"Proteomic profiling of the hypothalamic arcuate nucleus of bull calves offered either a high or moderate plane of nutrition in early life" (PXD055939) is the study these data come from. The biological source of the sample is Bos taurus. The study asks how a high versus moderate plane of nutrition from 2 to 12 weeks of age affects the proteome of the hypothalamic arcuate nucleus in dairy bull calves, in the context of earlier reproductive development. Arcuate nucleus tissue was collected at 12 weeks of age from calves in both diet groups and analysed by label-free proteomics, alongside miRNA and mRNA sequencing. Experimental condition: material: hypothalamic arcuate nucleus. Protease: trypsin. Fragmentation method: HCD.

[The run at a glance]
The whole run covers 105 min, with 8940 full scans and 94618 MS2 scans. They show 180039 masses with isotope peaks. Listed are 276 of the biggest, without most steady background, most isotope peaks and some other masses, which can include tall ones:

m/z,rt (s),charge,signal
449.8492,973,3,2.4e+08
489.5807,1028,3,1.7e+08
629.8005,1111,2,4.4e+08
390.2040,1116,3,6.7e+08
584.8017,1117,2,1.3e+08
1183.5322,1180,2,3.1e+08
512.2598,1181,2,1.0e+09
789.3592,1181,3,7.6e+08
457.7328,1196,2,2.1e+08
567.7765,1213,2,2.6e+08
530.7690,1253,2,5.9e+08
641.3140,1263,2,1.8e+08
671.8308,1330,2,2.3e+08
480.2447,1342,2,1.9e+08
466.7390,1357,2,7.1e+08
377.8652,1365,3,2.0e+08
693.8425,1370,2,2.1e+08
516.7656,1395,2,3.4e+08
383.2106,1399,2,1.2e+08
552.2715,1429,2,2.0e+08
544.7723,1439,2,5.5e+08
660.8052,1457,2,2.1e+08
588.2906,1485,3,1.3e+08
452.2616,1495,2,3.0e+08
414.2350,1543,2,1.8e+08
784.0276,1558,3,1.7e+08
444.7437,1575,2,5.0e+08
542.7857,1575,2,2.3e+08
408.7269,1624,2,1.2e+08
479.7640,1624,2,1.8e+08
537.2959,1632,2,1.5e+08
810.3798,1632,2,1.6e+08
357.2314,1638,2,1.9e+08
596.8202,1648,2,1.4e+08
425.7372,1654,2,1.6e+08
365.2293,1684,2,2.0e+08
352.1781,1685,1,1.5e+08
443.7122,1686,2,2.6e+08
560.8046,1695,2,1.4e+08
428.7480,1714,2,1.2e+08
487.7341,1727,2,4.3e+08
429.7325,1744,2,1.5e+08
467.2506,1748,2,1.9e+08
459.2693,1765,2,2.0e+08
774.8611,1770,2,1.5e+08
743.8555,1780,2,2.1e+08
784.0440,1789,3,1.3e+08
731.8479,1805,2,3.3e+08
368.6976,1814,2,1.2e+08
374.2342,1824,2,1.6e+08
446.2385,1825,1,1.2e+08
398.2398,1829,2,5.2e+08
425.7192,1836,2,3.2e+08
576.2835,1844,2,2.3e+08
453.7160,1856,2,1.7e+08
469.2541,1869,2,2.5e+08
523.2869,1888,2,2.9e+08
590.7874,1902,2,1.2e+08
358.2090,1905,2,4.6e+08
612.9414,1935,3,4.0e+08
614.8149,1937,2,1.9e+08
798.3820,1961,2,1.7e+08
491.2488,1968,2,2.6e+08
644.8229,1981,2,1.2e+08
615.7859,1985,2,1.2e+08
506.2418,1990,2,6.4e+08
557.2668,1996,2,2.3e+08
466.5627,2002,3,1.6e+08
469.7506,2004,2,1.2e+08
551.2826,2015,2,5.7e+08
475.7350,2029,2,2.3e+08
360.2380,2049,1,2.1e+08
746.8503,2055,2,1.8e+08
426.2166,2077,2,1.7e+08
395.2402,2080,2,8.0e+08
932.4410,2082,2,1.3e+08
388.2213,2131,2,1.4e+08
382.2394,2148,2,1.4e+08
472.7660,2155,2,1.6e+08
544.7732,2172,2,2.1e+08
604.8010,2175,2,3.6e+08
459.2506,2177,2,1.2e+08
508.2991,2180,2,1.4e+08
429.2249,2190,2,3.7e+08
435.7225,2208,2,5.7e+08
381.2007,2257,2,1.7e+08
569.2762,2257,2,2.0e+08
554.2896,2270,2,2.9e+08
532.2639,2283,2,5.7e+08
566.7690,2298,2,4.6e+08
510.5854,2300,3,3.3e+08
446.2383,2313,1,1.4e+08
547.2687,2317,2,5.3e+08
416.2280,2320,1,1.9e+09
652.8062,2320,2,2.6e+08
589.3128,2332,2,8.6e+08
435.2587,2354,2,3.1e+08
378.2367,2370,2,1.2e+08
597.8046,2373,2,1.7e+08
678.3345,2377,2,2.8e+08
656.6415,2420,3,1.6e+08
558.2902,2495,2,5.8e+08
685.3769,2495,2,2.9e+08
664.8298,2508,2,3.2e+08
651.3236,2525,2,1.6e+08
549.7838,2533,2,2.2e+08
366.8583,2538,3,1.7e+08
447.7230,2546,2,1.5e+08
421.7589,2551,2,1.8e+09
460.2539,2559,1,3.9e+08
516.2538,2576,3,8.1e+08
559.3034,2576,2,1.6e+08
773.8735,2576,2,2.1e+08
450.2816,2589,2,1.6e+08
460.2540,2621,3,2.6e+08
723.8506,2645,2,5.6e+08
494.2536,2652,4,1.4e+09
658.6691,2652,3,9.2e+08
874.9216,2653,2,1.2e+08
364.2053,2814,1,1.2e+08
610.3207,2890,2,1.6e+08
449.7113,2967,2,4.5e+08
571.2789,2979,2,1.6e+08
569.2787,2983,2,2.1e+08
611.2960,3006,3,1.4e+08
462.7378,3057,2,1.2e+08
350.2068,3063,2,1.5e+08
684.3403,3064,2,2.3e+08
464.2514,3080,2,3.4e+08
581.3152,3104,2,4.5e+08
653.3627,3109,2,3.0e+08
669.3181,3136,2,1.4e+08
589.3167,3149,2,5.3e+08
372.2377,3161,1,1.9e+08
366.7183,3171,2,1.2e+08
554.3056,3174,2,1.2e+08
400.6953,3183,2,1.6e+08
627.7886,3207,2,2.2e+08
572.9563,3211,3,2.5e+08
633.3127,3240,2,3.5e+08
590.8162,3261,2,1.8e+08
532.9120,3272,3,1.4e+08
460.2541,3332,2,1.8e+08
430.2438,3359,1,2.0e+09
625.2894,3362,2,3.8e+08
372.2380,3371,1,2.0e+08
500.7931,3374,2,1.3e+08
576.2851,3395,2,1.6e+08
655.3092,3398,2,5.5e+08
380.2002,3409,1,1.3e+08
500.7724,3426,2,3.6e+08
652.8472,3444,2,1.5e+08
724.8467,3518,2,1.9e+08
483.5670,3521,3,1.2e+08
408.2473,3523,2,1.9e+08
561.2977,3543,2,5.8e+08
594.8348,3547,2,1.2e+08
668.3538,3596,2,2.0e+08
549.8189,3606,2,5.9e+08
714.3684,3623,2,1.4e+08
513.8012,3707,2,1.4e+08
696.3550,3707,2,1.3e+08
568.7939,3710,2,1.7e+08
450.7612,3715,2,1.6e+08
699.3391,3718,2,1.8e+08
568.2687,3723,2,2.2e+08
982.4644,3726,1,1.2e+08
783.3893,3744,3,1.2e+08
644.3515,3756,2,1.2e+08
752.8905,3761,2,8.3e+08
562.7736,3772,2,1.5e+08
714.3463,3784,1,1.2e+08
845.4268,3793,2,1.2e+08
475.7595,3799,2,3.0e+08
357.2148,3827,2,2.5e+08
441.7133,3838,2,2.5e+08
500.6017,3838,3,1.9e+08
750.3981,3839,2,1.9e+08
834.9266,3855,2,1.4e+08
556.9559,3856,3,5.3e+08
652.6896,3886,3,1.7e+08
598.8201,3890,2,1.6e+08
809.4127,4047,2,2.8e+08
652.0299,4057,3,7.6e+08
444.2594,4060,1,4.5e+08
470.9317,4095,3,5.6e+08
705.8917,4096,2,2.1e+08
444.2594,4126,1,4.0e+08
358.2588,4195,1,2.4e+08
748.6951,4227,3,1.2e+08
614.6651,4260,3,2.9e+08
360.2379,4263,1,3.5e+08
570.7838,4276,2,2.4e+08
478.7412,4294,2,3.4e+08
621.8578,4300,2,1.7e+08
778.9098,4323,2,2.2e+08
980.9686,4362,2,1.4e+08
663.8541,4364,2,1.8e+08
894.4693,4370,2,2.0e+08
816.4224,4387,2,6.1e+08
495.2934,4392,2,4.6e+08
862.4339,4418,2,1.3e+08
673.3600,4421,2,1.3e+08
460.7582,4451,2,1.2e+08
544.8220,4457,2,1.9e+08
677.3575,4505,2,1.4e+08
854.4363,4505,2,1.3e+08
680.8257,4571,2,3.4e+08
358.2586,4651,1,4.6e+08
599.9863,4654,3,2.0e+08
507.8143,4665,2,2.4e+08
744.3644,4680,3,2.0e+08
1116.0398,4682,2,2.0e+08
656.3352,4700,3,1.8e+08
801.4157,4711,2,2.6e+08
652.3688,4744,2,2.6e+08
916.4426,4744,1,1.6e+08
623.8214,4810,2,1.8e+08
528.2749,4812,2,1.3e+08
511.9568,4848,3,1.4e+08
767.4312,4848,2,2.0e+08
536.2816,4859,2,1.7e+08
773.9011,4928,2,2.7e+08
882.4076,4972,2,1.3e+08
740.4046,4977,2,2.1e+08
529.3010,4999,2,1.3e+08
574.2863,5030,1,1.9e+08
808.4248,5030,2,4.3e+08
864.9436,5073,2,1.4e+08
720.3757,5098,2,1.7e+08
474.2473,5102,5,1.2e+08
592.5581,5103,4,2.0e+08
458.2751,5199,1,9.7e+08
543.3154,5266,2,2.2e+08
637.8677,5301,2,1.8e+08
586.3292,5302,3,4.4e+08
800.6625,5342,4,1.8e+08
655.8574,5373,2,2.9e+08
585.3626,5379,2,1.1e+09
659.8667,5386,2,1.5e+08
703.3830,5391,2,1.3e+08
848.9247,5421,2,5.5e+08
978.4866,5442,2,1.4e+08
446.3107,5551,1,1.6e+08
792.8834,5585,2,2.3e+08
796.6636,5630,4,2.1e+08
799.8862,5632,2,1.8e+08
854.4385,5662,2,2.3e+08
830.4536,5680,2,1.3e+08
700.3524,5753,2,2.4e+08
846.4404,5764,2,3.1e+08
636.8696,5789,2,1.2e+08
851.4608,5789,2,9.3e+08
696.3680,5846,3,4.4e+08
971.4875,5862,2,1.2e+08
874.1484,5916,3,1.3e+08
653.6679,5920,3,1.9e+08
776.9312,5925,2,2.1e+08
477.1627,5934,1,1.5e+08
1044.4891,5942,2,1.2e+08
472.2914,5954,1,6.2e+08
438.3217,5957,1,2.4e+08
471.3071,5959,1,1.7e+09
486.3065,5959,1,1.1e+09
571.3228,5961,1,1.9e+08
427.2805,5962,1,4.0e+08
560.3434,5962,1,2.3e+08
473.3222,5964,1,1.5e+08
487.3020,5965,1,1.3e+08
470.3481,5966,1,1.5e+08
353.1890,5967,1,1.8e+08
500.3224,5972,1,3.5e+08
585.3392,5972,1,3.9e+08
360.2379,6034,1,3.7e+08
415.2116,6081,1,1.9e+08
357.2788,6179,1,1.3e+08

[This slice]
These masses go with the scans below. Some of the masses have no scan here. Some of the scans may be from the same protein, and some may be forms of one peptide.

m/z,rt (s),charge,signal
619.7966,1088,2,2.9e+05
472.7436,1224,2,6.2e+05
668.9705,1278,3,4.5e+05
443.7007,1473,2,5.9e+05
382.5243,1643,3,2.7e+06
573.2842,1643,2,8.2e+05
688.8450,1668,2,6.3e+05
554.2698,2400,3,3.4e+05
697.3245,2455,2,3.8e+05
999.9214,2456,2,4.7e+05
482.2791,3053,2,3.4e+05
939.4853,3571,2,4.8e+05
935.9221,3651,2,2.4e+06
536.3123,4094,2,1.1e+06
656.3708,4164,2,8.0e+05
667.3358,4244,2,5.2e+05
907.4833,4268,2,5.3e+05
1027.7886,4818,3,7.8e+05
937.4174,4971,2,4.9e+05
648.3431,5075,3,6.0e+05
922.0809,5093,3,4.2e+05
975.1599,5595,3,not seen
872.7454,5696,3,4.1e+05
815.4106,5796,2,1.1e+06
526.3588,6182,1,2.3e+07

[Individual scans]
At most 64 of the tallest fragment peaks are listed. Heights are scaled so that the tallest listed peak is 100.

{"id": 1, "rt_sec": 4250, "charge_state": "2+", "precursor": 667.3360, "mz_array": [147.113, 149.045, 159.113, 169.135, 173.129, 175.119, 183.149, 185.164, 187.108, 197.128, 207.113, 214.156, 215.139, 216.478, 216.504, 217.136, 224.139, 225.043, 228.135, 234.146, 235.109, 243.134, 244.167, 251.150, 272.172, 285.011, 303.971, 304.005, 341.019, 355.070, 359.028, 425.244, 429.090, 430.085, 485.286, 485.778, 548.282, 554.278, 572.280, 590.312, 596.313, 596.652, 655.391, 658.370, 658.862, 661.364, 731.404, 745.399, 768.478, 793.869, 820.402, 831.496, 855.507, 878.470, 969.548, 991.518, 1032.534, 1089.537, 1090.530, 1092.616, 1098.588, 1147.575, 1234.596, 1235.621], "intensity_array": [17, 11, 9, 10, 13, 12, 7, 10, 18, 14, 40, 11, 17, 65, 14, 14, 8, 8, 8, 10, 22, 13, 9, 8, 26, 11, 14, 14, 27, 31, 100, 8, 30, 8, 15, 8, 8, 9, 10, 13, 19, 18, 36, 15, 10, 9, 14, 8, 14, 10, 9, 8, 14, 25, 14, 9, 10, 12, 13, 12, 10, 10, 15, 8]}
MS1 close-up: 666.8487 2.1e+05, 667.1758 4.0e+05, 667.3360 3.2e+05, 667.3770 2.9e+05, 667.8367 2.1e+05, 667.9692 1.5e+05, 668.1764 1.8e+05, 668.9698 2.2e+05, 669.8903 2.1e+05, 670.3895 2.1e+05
Possible peptides:
1. VSDEELLQWSK, 0.90
Identified fragments: y1 147.113; a2 159.113; b2 187.108; y2 234.146; y4 548.282; y5 661.364; y8 1032.534; y9 1147.575; y10 1234.596
Looks chimeric with: SFENSLGINVPR, 2+, precursor 666.85. Ions: y1 175.119; b2 235.109; y2 272.172; y4 485.286; y6 655.391; y7 768.478; y8 855.507; y9 969.548; y10 1098.588

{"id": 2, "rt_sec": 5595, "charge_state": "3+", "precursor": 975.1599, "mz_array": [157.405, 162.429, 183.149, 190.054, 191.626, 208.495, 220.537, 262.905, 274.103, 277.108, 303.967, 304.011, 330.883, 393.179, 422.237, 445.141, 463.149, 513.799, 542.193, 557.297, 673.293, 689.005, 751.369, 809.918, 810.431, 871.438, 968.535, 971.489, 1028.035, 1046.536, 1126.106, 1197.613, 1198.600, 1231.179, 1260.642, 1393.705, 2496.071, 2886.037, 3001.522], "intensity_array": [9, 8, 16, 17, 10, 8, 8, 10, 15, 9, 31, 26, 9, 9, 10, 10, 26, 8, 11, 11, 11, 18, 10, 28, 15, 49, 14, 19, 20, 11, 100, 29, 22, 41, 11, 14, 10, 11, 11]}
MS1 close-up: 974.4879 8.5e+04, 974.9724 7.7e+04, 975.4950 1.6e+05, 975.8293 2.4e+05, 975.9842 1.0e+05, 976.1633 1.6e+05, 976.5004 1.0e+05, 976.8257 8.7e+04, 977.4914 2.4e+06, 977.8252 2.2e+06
Possible peptides:
1. (ac)-M(ox)EGSPIPVLTVPTAPYEDQRPAGGGGLR, 0.90
Identified fragments: b1 190.054; internal EGS 274.103; b4-H2O 445.141; b4 463.149; b5-H2O 542.193; b6 673.293; y17 2+ 871.438; y10 968.535; y19 2+ 971.489; y20 2+ 1028.035; y22 2+ 1126.106; y24 2+ 1231.179

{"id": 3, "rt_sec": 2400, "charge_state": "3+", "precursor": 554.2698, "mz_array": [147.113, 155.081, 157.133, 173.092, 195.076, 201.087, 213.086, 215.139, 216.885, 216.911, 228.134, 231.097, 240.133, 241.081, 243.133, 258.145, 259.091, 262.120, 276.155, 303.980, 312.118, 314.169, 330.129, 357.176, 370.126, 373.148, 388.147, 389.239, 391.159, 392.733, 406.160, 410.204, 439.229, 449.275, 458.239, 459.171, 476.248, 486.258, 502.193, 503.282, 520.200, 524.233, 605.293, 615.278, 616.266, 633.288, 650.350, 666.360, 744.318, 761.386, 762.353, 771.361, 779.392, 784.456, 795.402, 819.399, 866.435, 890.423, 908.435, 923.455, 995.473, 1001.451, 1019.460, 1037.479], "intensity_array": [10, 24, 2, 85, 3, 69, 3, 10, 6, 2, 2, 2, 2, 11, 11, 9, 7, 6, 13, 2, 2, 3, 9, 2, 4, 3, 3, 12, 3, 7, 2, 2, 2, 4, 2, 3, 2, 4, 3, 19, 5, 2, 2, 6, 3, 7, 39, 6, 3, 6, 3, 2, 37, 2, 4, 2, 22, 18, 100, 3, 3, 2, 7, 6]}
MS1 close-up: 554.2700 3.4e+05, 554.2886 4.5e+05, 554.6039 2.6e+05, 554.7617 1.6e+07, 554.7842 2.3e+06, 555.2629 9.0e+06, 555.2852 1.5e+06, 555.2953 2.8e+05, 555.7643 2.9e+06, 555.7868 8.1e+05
Possible peptides:
1. RDELAEGAPSEAM(ox)LR, 0.40
Identified fragments: y7 2+ 410.204; b7 771.361; y7 819.399; y8 890.423
Looks chimeric with: AEEEFNIEK, 2+, precursor 554.76. Ions: y1 147.113; b2 201.087; y2 276.155; b3 330.129; y3 389.239; b4 459.171; y4 503.282; y5 650.350; y6 779.392; y7 908.435; y8 1037.479

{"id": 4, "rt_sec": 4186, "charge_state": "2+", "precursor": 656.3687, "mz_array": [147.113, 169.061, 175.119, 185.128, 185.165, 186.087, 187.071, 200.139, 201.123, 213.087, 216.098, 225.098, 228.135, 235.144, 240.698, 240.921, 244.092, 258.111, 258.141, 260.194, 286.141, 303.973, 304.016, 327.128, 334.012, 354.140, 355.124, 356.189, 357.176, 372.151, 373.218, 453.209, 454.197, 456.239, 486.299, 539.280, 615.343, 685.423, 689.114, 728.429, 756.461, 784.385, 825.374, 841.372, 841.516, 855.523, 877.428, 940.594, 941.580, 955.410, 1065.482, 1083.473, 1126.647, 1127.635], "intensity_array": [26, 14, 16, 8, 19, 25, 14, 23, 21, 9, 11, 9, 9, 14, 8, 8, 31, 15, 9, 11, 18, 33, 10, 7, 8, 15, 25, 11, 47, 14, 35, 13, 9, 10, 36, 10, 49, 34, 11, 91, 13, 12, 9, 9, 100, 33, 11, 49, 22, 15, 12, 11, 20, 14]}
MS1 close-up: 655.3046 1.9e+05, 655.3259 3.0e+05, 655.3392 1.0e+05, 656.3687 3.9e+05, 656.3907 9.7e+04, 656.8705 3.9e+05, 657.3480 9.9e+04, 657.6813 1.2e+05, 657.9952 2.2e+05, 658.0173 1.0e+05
Possible peptides:
1. ANGEVIIEIPTR, 0.99
Identified fragments: b2-NH3 169.061; y1 175.119; b2 186.087; internal GE 187.071; b3-H2O 225.098; internal GEV 286.141; b4-H2O 354.140; b4-NH3 355.124; y3-NH3 356.189; b4 372.151; y3 373.218; b5-H2O 453.209; b5-NH3 454.197; y4 486.299; y5 615.343; y6 728.429; y7 841.516; y10 1126.647
Looks chimeric with: NELVVAPAGVTLK, 2+, precursor 655.89. Ions: y1 147.113; b2 244.092; y2 260.194; b3 357.176; y7 685.423; y8 756.461; y9 855.523

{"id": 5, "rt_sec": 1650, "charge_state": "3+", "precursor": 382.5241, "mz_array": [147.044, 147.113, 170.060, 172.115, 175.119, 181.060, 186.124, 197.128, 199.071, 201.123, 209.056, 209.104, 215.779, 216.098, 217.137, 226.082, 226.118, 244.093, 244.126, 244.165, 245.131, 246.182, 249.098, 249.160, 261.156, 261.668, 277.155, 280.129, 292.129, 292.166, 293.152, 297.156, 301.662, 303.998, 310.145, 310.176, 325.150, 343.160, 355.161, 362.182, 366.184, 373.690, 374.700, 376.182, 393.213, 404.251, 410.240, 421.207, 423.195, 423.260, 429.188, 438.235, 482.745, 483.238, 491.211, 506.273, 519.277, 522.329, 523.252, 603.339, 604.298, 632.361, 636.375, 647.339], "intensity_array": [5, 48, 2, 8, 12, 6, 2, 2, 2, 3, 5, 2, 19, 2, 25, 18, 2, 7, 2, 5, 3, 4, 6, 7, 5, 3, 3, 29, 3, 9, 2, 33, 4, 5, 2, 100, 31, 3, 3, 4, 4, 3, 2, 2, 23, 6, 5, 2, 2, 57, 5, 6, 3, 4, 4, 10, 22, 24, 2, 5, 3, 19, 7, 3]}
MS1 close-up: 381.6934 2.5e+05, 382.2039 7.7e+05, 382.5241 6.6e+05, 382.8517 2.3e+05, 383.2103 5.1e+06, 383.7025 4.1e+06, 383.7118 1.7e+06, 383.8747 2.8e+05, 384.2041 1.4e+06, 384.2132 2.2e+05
Possible peptides:
1. YQHLLDDNK, 0.90
Identified fragments: y1 147.113; y2-NH3 244.126; y2 261.156; b2 292.129; y3 376.182; b3 429.188; y8-H2O 2+ 482.745; y8-NH3 2+ 483.238; y4 491.211; y5 604.298

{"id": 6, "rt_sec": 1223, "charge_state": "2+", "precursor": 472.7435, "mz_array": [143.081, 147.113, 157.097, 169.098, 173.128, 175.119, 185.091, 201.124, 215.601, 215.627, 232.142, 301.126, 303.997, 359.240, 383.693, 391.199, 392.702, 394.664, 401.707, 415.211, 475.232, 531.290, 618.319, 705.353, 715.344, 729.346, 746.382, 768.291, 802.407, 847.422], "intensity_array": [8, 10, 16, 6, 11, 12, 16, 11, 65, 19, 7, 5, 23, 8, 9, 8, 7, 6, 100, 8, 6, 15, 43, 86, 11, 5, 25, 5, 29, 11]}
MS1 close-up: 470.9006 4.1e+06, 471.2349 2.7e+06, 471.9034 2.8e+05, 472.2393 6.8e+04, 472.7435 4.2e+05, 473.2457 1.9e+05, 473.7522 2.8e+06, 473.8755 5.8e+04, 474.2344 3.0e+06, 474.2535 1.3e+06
Possible peptides:
1. AAPSSGDLAR, 0.99
Identified fragments: b2 143.081; internal PS-CO 157.097; internal AP 169.098; y1 175.119; internal PS 185.091; y3 359.240; y8-H2O 2+ 392.702; y8 2+ 401.707; y5 531.290; y6 618.319; y7 705.353; y8 802.407

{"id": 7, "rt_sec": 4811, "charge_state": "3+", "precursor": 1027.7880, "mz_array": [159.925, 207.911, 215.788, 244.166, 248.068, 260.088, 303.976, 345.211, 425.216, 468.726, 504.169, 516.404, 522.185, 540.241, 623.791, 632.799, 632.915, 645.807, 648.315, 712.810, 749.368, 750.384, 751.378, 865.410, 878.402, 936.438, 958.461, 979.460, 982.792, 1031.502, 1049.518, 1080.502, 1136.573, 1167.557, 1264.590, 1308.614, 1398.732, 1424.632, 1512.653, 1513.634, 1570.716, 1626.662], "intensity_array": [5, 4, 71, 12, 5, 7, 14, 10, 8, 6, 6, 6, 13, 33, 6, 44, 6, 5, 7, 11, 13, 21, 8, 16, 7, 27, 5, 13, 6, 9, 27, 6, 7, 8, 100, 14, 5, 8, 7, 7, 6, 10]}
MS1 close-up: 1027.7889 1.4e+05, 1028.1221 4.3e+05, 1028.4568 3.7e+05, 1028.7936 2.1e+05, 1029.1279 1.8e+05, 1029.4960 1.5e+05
Possible peptides:
1. PAGAQDPIDALSGDFDSC(cam)PSTTETSTDTPK, 0.99
Identified fragments: y2 244.166; internal SC(cam) 248.068; internal SGD 260.088; y3 345.211; b5 425.216; b6 540.241; y12-H2O 2+ 623.791; y12 2+ 632.799; y6 648.315; y13 2+ 712.810; y7 749.368; b8 750.384; b9 865.410; y8 878.402; b10 936.438; y9 979.460; b11-H2O 1031.502; b11 1049.518; y10 1080.502; b12 1136.573; y11 1167.557; y12 1264.590; b14 1308.614; y13 1424.632; b16 1570.716; y15 1626.662

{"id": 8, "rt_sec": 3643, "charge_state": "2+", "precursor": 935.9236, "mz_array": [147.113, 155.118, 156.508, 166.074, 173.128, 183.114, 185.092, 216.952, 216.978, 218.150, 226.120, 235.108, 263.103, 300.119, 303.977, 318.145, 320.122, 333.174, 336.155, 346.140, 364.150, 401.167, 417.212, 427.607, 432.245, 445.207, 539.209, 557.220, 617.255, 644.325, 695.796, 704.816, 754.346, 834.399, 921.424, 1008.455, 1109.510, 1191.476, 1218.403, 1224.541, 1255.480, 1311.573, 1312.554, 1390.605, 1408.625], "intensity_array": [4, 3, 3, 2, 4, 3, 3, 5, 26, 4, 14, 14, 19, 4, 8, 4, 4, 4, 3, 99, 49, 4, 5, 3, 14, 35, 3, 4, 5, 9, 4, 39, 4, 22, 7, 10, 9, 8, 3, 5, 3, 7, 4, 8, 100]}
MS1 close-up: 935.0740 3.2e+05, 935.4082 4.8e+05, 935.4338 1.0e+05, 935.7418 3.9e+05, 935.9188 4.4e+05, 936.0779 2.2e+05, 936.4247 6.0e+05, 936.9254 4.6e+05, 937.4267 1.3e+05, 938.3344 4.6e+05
Possible peptides:
1. DFTVPSDTSSPQFEDAK, 0.99
Identified fragments: y1 147.113; internal PS 185.092; y2 218.150; internal PQ 226.120; a2 235.108; b2 263.103; internal PSD 300.119; y3 333.174; a3 336.155; b3-H2O 346.140; b3 364.150; internal PSDT 401.167; b4-H2O 445.207; internal PQFED 617.255; y13 2+ 704.816; y14 2+ 754.346; y7 834.399; y8 921.424; y9 1008.455; y10 1109.510; y11 1224.541; y12 1311.573; y13-H2O 1390.605; y13 1408.625

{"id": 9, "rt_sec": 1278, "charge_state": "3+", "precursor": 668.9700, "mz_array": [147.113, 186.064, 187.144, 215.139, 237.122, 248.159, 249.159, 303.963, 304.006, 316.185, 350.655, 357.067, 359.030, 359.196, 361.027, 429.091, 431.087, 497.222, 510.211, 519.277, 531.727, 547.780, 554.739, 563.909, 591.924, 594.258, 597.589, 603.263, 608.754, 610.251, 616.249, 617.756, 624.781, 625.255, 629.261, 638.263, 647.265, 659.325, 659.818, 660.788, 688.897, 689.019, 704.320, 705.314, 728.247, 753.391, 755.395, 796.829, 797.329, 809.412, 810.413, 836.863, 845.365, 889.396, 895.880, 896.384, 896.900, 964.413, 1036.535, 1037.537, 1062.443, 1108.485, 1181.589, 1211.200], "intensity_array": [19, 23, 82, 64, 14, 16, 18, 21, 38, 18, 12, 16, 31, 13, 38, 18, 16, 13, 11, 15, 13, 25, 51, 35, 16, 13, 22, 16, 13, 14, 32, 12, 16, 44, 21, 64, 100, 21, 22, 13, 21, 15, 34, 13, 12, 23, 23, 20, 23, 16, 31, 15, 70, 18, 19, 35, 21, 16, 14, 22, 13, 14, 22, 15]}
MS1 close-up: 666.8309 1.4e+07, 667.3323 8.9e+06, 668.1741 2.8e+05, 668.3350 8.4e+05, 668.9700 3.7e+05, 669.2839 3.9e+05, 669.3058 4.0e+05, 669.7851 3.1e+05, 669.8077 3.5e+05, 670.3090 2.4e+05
Possible peptides: no peptide assigned

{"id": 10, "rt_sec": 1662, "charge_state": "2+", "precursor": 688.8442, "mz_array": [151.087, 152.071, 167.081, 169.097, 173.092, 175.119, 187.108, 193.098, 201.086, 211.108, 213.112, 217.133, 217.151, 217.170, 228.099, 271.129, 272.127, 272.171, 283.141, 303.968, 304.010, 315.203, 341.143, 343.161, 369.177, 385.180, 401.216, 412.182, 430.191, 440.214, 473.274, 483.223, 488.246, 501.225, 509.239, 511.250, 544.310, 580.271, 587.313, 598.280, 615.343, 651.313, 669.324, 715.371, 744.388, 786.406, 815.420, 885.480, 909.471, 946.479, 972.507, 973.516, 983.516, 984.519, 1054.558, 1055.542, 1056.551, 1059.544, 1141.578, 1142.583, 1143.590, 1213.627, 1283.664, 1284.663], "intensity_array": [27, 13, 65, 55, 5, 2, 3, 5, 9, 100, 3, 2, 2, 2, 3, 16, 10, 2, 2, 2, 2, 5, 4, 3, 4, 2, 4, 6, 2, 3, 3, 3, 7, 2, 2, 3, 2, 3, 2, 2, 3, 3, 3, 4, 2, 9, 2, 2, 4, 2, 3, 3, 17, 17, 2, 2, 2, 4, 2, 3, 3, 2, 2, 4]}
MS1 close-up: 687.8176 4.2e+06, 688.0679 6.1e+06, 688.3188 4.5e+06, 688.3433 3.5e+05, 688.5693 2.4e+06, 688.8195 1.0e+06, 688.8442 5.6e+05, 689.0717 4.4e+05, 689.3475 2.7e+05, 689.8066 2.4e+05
Possible peptides:
1. ASSASSVAQVSPER with an M+1 precursor, 0.90
Identified fragments: y1 175.119; b3-H2O 228.099; y3 401.216; y4 488.246; y5 587.313; y6 715.371; y7 786.406; y8 885.480; y9 972.507; y9 M+1 973.516; y10 1059.544

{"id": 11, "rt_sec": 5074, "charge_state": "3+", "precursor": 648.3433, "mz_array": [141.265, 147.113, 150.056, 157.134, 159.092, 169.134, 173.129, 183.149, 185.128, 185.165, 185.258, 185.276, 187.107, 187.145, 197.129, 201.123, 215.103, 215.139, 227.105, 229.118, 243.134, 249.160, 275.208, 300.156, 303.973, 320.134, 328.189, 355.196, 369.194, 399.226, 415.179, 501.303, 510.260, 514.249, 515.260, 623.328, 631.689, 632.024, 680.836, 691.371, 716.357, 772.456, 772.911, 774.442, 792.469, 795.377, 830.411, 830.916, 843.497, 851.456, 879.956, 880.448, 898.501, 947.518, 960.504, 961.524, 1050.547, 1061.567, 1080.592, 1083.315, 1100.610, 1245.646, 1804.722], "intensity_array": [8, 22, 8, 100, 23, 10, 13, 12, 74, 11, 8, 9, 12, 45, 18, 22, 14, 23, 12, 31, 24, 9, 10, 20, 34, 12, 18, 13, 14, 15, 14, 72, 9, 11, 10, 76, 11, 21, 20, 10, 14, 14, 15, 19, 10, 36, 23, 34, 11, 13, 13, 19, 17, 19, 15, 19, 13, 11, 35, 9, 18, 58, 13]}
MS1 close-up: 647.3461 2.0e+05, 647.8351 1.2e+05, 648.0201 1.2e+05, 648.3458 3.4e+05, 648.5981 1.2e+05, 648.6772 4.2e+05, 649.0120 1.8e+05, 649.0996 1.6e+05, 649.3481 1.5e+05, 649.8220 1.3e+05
Possible peptides:
1. ALVDLADPSTWSSVPEKK, 0.99
Identified fragments: y1 147.113; a2 157.134; immonium W 159.092; internal VP-CO 169.134; b2 185.128; internal SV 187.107; internal VP 197.129; internal DL-CO 201.123; internal VD 215.103; internal PE 227.105; internal DL 229.118; y2 275.208; internal DLA 300.156; internal LVD 328.189; internal PEK 355.196; b4 399.226; internal DLAD 415.179; y4 501.303; y11 2+ 623.328; y12 2+ 680.836; y13 2+ 716.357; y14 2+ 772.911; y7 774.442; y15 2+ 830.411; y15 2+ M+1 830.916; y16 2+ 879.956; y8 960.504; y9 1061.567; y11 1245.646

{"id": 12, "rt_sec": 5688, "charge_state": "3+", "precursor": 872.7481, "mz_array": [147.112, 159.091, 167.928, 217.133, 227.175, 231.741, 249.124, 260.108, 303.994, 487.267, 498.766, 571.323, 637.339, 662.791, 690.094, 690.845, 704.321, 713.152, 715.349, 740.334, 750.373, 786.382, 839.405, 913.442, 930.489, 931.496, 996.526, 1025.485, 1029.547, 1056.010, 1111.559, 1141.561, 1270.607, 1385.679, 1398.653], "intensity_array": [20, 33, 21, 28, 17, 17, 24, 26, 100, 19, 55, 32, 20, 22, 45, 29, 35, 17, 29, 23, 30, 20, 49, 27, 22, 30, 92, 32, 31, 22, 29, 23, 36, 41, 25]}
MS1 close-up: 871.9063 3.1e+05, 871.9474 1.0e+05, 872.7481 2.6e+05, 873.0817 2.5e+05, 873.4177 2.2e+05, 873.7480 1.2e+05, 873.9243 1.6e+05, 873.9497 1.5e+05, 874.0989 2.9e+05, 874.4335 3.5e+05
Possible peptides:
1. DM(ox)QHLVVWTSEYDPLANNPGWK, 0.90
Identified fragments: y1 147.112; immonium W 159.091; y4 487.267; y9 2+ 498.766; b11-H2O 2+ 662.791; y6 715.349; b6 740.334; y7 786.382; b7 839.405; y9 996.526; b8 1025.485; y10 1111.559

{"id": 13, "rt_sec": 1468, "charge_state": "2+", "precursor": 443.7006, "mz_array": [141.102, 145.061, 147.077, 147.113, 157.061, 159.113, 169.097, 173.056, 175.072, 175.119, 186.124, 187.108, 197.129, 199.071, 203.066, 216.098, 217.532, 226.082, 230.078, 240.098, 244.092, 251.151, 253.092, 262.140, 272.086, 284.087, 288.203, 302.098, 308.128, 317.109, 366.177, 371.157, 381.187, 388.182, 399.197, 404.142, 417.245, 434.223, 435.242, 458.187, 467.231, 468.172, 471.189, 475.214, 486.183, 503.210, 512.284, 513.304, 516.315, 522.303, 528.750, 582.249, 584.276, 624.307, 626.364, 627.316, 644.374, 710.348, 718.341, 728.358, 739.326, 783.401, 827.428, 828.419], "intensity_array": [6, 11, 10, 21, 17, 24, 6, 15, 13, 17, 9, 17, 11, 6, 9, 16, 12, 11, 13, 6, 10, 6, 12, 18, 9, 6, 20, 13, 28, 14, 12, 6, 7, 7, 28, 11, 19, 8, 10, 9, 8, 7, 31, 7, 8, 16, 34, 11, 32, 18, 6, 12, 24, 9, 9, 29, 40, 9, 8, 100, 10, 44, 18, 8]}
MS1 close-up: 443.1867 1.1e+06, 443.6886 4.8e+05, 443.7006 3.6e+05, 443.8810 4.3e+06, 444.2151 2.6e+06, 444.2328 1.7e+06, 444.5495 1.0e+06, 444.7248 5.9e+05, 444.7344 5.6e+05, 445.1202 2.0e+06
Possible peptides:
1. FDGAAYDK, 0.90
Identified fragments: y1 147.113; y2 262.140; y6 624.307; y7 739.326

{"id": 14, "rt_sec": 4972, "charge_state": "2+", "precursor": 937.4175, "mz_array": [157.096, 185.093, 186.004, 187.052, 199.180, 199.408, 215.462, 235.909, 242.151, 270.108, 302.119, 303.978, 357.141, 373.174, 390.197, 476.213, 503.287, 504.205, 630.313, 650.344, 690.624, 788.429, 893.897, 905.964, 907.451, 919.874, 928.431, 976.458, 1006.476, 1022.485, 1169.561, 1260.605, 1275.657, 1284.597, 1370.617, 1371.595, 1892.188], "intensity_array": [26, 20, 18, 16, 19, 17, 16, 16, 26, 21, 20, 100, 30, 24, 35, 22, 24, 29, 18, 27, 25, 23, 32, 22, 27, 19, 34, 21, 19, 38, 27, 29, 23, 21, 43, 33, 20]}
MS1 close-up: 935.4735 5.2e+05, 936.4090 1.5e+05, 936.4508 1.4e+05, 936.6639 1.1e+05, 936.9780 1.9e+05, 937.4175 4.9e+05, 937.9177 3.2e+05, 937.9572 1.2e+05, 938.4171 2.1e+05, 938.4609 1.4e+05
Possible peptides:
1. SPGDFSNFDQEFLNEK, 0.99
Identified fragments: a2 157.096; b2 185.093; internal PGD 270.108; b4 357.141; y3-NH3 373.174; y3 390.197; a5 476.213; y4 503.287; b5 504.205; y5 650.344; y15 2+ 893.897; y7 907.451; y8 1022.485; y9 1169.561; y11 1370.617

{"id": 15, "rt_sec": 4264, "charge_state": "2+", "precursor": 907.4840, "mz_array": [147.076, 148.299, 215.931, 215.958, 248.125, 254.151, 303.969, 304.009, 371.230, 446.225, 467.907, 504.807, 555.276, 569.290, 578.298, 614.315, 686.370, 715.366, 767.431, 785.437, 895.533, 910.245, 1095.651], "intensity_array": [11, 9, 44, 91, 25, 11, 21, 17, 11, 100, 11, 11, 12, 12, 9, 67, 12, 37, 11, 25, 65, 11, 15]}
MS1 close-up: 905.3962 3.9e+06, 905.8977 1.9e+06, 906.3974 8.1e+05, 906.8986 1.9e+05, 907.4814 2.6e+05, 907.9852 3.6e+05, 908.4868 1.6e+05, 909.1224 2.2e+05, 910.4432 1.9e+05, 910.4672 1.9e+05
Possible peptides:
1. LSAVVSEVVSQTPAPTTQ, 0.90
Identified fragments: y1 147.076; y2 248.125; b3-H2O 254.151; b4 371.230; y4 446.225; y6 614.315; b7 686.370; y7 715.366; b8-H2O 767.431; b8 785.437

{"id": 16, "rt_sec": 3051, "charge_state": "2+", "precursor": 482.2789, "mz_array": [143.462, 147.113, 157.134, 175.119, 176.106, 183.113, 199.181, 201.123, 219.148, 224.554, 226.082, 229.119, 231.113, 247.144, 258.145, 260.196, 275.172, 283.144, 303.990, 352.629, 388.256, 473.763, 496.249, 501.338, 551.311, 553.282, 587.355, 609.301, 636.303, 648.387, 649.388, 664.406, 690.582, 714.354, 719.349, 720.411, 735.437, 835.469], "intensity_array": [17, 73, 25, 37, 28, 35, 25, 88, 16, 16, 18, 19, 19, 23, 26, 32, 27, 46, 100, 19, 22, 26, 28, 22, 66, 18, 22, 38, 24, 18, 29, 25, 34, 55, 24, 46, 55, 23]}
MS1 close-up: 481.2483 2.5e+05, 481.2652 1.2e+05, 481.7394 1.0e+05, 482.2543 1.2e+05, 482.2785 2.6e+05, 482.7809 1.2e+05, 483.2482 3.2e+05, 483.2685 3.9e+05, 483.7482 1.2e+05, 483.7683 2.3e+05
Possible peptides:
1. EVALYLQK, 0.99
Identified fragments: y1 147.113; a2 201.123; b2 229.119; y2-NH3 258.145; y2 275.172; y3 388.256; p-NH3 2+ 473.763; y4 551.311; y5 664.406; y6 735.437

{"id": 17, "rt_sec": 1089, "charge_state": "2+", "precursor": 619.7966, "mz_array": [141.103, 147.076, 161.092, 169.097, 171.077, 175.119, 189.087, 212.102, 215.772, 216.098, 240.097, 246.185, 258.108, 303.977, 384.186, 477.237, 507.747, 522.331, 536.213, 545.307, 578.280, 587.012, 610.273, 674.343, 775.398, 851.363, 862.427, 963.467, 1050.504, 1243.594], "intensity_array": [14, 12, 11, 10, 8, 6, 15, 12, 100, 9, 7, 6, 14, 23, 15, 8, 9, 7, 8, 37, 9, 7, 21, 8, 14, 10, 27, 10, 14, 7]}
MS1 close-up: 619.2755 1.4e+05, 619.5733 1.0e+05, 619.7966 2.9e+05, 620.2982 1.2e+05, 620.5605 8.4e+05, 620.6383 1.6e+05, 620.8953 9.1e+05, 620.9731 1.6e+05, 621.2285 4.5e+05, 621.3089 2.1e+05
Possible peptides:
1. TSSTSTEPSVSR, 0.99
Identified fragments: a2 161.092; b2-H2O 171.077; y1 175.119; b2 189.087; b3-H2O 258.108; y5 545.307; y6 674.343; y7 775.398; y8 862.427; y9 963.467; y10 1050.504

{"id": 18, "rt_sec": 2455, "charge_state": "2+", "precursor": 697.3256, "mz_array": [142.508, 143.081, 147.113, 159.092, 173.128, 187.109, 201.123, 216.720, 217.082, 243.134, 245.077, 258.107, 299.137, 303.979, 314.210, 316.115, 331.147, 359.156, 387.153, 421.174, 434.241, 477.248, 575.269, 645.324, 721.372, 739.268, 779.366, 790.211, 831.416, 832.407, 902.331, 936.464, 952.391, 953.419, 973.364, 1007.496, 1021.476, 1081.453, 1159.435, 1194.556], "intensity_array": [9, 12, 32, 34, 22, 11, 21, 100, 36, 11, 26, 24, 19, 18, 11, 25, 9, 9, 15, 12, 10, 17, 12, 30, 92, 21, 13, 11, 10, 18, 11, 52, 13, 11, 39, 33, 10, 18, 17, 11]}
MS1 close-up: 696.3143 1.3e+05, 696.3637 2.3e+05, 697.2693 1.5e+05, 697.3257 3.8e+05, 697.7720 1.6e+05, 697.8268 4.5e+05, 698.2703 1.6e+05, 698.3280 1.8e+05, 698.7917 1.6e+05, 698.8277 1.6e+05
Possible peptides:
1. AADEASQPFC(cam)AVK, 0.99
Identified fragments: b2 143.081; y1 147.113; b3 258.107; internal ADE 316.115; a4 359.156; b4 387.153; y4 477.248; y6 721.372; y7-NH3 832.407; y8 936.464; y9 1007.496

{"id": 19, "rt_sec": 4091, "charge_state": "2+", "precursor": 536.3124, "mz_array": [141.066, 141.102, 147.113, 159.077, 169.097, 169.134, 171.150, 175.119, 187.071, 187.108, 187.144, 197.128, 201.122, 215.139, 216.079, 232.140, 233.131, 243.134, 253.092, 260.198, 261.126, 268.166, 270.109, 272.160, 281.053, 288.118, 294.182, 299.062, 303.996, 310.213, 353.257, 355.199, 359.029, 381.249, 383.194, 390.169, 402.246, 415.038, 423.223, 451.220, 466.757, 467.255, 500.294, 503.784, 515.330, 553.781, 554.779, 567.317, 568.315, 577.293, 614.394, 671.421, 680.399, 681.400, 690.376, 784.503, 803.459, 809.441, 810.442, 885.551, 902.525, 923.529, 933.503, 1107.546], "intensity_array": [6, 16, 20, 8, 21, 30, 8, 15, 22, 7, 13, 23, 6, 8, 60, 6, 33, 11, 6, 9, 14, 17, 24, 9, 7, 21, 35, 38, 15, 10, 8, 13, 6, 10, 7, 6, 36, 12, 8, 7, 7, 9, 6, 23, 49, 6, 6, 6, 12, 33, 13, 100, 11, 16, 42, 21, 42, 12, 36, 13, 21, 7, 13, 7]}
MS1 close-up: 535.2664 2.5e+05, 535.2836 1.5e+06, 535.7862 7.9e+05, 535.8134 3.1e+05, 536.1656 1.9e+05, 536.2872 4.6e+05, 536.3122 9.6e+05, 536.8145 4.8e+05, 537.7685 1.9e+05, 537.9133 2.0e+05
Possible peptides:
1. GETLGVIGLGR, 0.99
Identified fragments: a2 159.077; y1 175.119; b2 187.071; y2 232.140; b3-H2O 270.109; internal TLG 272.160; b3 288.118; b4-H2O 383.194; y4 402.246; y5 515.330; y6 614.394; y7 671.421; y8 784.503; y9 885.551

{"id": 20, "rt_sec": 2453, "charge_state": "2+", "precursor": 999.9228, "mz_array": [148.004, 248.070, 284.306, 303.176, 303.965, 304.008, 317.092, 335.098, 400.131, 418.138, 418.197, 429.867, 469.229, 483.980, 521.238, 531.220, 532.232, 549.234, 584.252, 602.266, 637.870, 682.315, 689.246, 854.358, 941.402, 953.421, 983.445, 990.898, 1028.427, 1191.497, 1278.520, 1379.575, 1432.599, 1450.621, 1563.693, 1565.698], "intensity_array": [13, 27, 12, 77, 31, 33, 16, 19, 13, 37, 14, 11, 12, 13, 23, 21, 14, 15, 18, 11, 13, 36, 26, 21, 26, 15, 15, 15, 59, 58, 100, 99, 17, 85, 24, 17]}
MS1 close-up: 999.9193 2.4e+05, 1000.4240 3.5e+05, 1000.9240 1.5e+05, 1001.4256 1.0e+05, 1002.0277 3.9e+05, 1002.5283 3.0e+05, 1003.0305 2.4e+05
Possible peptides:
1. C(cam)SSTLATSYSSGDYTDQR, 0.99
Identified fragments: b2 248.070; y2 303.176; b3-H2O 317.092; b3 335.098; b4-H2O 418.138; y3 418.197; a5 521.238; b5-H2O 531.220; b5 549.234; b6-H2O 602.266; y5 682.315; y7 854.358; y8 941.402; b9-H2O 953.421; p-H2O 2+ 990.898; y9 1028.427; y10 1191.497; y11 1278.520; y12 1379.575; y13-H2O 1432.599; y13 1450.621; y14 1563.693

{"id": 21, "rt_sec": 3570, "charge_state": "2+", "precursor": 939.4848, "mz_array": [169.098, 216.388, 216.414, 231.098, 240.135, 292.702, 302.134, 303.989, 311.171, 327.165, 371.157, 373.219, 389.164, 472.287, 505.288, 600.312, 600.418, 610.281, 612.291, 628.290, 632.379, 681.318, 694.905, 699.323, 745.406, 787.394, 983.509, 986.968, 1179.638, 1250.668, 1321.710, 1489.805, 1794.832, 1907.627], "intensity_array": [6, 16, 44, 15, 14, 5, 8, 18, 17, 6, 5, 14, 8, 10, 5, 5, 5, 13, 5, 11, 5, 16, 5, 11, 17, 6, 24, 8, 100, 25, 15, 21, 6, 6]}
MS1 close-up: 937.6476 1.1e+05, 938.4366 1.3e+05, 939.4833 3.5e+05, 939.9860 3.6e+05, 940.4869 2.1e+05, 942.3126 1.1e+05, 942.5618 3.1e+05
Possible peptides:
1. TEASPAAAPVPVAEDVPRT, 0.99
Identified fragments: internal PA 169.098; b2 231.098; internal PAA 240.135; b3 302.134; internal PAAA 311.171; internal ASPA 327.165; b4-H2O 371.157; y3 373.219; b4 389.164; y4 472.287; b7-H2O 610.281; b7 628.290; b8-H2O 681.318; b8 699.323; y15 2+ 745.406; y7 787.394; y9 983.509; y11 1179.638; y12 1250.668; y13 1321.710; y15 1489.805

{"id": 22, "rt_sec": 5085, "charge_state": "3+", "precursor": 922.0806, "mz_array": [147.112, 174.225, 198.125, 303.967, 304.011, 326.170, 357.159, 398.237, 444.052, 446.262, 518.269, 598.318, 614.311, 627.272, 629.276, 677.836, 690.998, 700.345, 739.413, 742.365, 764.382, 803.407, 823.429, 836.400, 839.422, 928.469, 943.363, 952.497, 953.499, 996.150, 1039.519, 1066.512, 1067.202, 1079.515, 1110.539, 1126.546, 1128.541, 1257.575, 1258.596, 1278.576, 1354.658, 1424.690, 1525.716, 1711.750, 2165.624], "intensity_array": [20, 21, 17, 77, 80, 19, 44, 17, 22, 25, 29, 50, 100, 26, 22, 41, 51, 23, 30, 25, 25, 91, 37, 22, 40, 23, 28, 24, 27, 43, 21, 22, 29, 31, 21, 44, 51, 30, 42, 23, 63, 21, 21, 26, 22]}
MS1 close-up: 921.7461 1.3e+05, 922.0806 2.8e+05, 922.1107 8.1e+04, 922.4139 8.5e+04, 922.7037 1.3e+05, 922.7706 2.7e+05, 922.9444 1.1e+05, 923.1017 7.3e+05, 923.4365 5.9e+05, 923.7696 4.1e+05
Possible peptides:
1. EDNTTYTGPEVSDPMSSTYIEELGK with an M+1 precursor, 0.90
Identified fragments: y1 147.112; y4 446.262; y12 2+ 677.836; y8 952.497; y8 M+1 953.499; y9 1039.519; y10 1126.546; y12 1354.658

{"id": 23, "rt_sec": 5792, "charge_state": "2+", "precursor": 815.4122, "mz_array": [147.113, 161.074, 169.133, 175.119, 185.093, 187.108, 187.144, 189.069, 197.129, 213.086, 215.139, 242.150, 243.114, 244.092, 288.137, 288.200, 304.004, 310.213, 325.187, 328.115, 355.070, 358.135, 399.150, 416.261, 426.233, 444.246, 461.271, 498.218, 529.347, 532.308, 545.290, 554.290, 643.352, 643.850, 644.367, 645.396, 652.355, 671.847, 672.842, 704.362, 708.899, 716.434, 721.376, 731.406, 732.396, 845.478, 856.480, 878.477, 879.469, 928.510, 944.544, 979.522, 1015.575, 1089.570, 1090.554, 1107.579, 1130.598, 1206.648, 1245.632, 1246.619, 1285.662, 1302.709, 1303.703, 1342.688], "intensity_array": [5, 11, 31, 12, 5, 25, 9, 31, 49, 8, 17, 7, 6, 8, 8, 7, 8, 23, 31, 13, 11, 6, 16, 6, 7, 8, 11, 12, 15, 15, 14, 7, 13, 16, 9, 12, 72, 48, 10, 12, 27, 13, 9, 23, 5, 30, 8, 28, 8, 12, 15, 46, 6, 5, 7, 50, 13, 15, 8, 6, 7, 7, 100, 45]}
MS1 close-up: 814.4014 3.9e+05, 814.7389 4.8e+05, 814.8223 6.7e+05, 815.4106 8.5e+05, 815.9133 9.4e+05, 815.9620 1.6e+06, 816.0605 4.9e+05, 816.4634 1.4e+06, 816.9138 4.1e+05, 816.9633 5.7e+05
Possible peptides:
1. GMVPDDAVEALAGSLGK, 0.99
Identified fragments: y1 147.113; a2 161.074; y2-NH3 187.108; b2 189.069; internal LAG 242.150; b3 288.137; internal PDD 328.115; internal PDDA 399.150; y5-NH3 444.246; y5 461.271; internal PDDAV 498.218; y6 532.308; y7 645.396; y14 2+ 671.847; y8 716.434; y15 2+ 721.376; y9 845.478; y10 944.544; y11 1015.575; y12 1130.598; y13 1245.632; y14 1342.688

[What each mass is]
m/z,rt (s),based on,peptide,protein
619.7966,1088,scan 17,TSSTSTEPSVSR,OSBPL6
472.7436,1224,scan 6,AAPSSGDLAR,TMEM119
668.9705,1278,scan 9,unknown,-
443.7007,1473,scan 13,FDGAAYDK,KATNAL1
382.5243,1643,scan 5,YQHLLDDNK,Calpastatin (Q9XSX1)
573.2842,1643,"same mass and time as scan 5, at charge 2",YQHLLDDNK,Calpastatin (Q9XSX1)
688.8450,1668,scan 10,ASSASSVAQVSPER with an M+1 precursor,-
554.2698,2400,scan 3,RDELAEGAPSEAM(ox)LR (only a guess),"PCSK1, if the peptide is right"
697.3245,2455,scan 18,AADEASQPFC(cam)AVK,PRKCD
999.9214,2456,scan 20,C(cam)SSTLATSYSSGDYTDQR,PCSK1
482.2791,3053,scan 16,EVALYLQK,CCDC85A
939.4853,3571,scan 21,TEASPAAAPVPVAEDVPRT,Calpastatin (Q9XSX1)
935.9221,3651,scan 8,DFTVPSDTSSPQFEDAK,Calpastatin (Q9XSX1)
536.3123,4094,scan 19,GETLGVIGLGR,CTBP1
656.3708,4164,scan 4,ANGEVIIEIPTR,PCSK1
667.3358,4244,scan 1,VSDEELLQWSK,CCDC85A
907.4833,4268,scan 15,LSAVVSEVVSQTPAPTTQ,Calpastatin (Q9XSX1)
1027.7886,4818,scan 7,PAGAQDPIDALSGDFDSC(cam)PSTTETSTDTPK,Calpastatin (Q9XSX1)
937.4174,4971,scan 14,SPGDFSNFDQEFLNEK,PRKCD
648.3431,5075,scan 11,ALVDLADPSTWSSVPEKK,PCSK1
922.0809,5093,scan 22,EDNTTYTGPEVSDPMSSTYIEELGK with an M+1 precursor,Calpastatin (Q9XSX1)
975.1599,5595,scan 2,(ac)-M(ox)EGSPIPVLTVPTAPYEDQRPAGGGGLR,PGM5
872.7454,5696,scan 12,DM(ox)QHLVVWTSEYDPLANNPGWK,PCSK1
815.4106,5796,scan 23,GMVPDDAVEALAGSLGK,Calpastatin (Q9XSX1)
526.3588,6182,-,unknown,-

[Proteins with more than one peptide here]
- Scans 1 and 16: 2 peptides of Coiled-coil domain containing 85A (CCDC85A, A0AAA9SYW7). These scans cover residues 33-43 and 134-141 of its 542 residues.
- Scans 4, 11, 12 and 20: 4 peptides of Neuroendocrine convertase 1 (PCSK1, Q9GLR1). These scans cover residues 347-364, 406-427, 448-465 and 481-492 of its 753 residues. Scan 3 may belong here too.
- Scans 5, 7, 8, 15, 21, 22 and 23: 7 peptides of Calpastatin (Q9XSX1). These scans cover residues 242-266, 463-481, 498-514, 589-623, 690-698 and 717-746 of its 786 residues.
- Scans 14 and 18: 2 peptides of Protein kinase C delta type (PRKCD, A0A3Q1MRR6). These scans cover residues 19-31 and 637-652 of its 687 residues.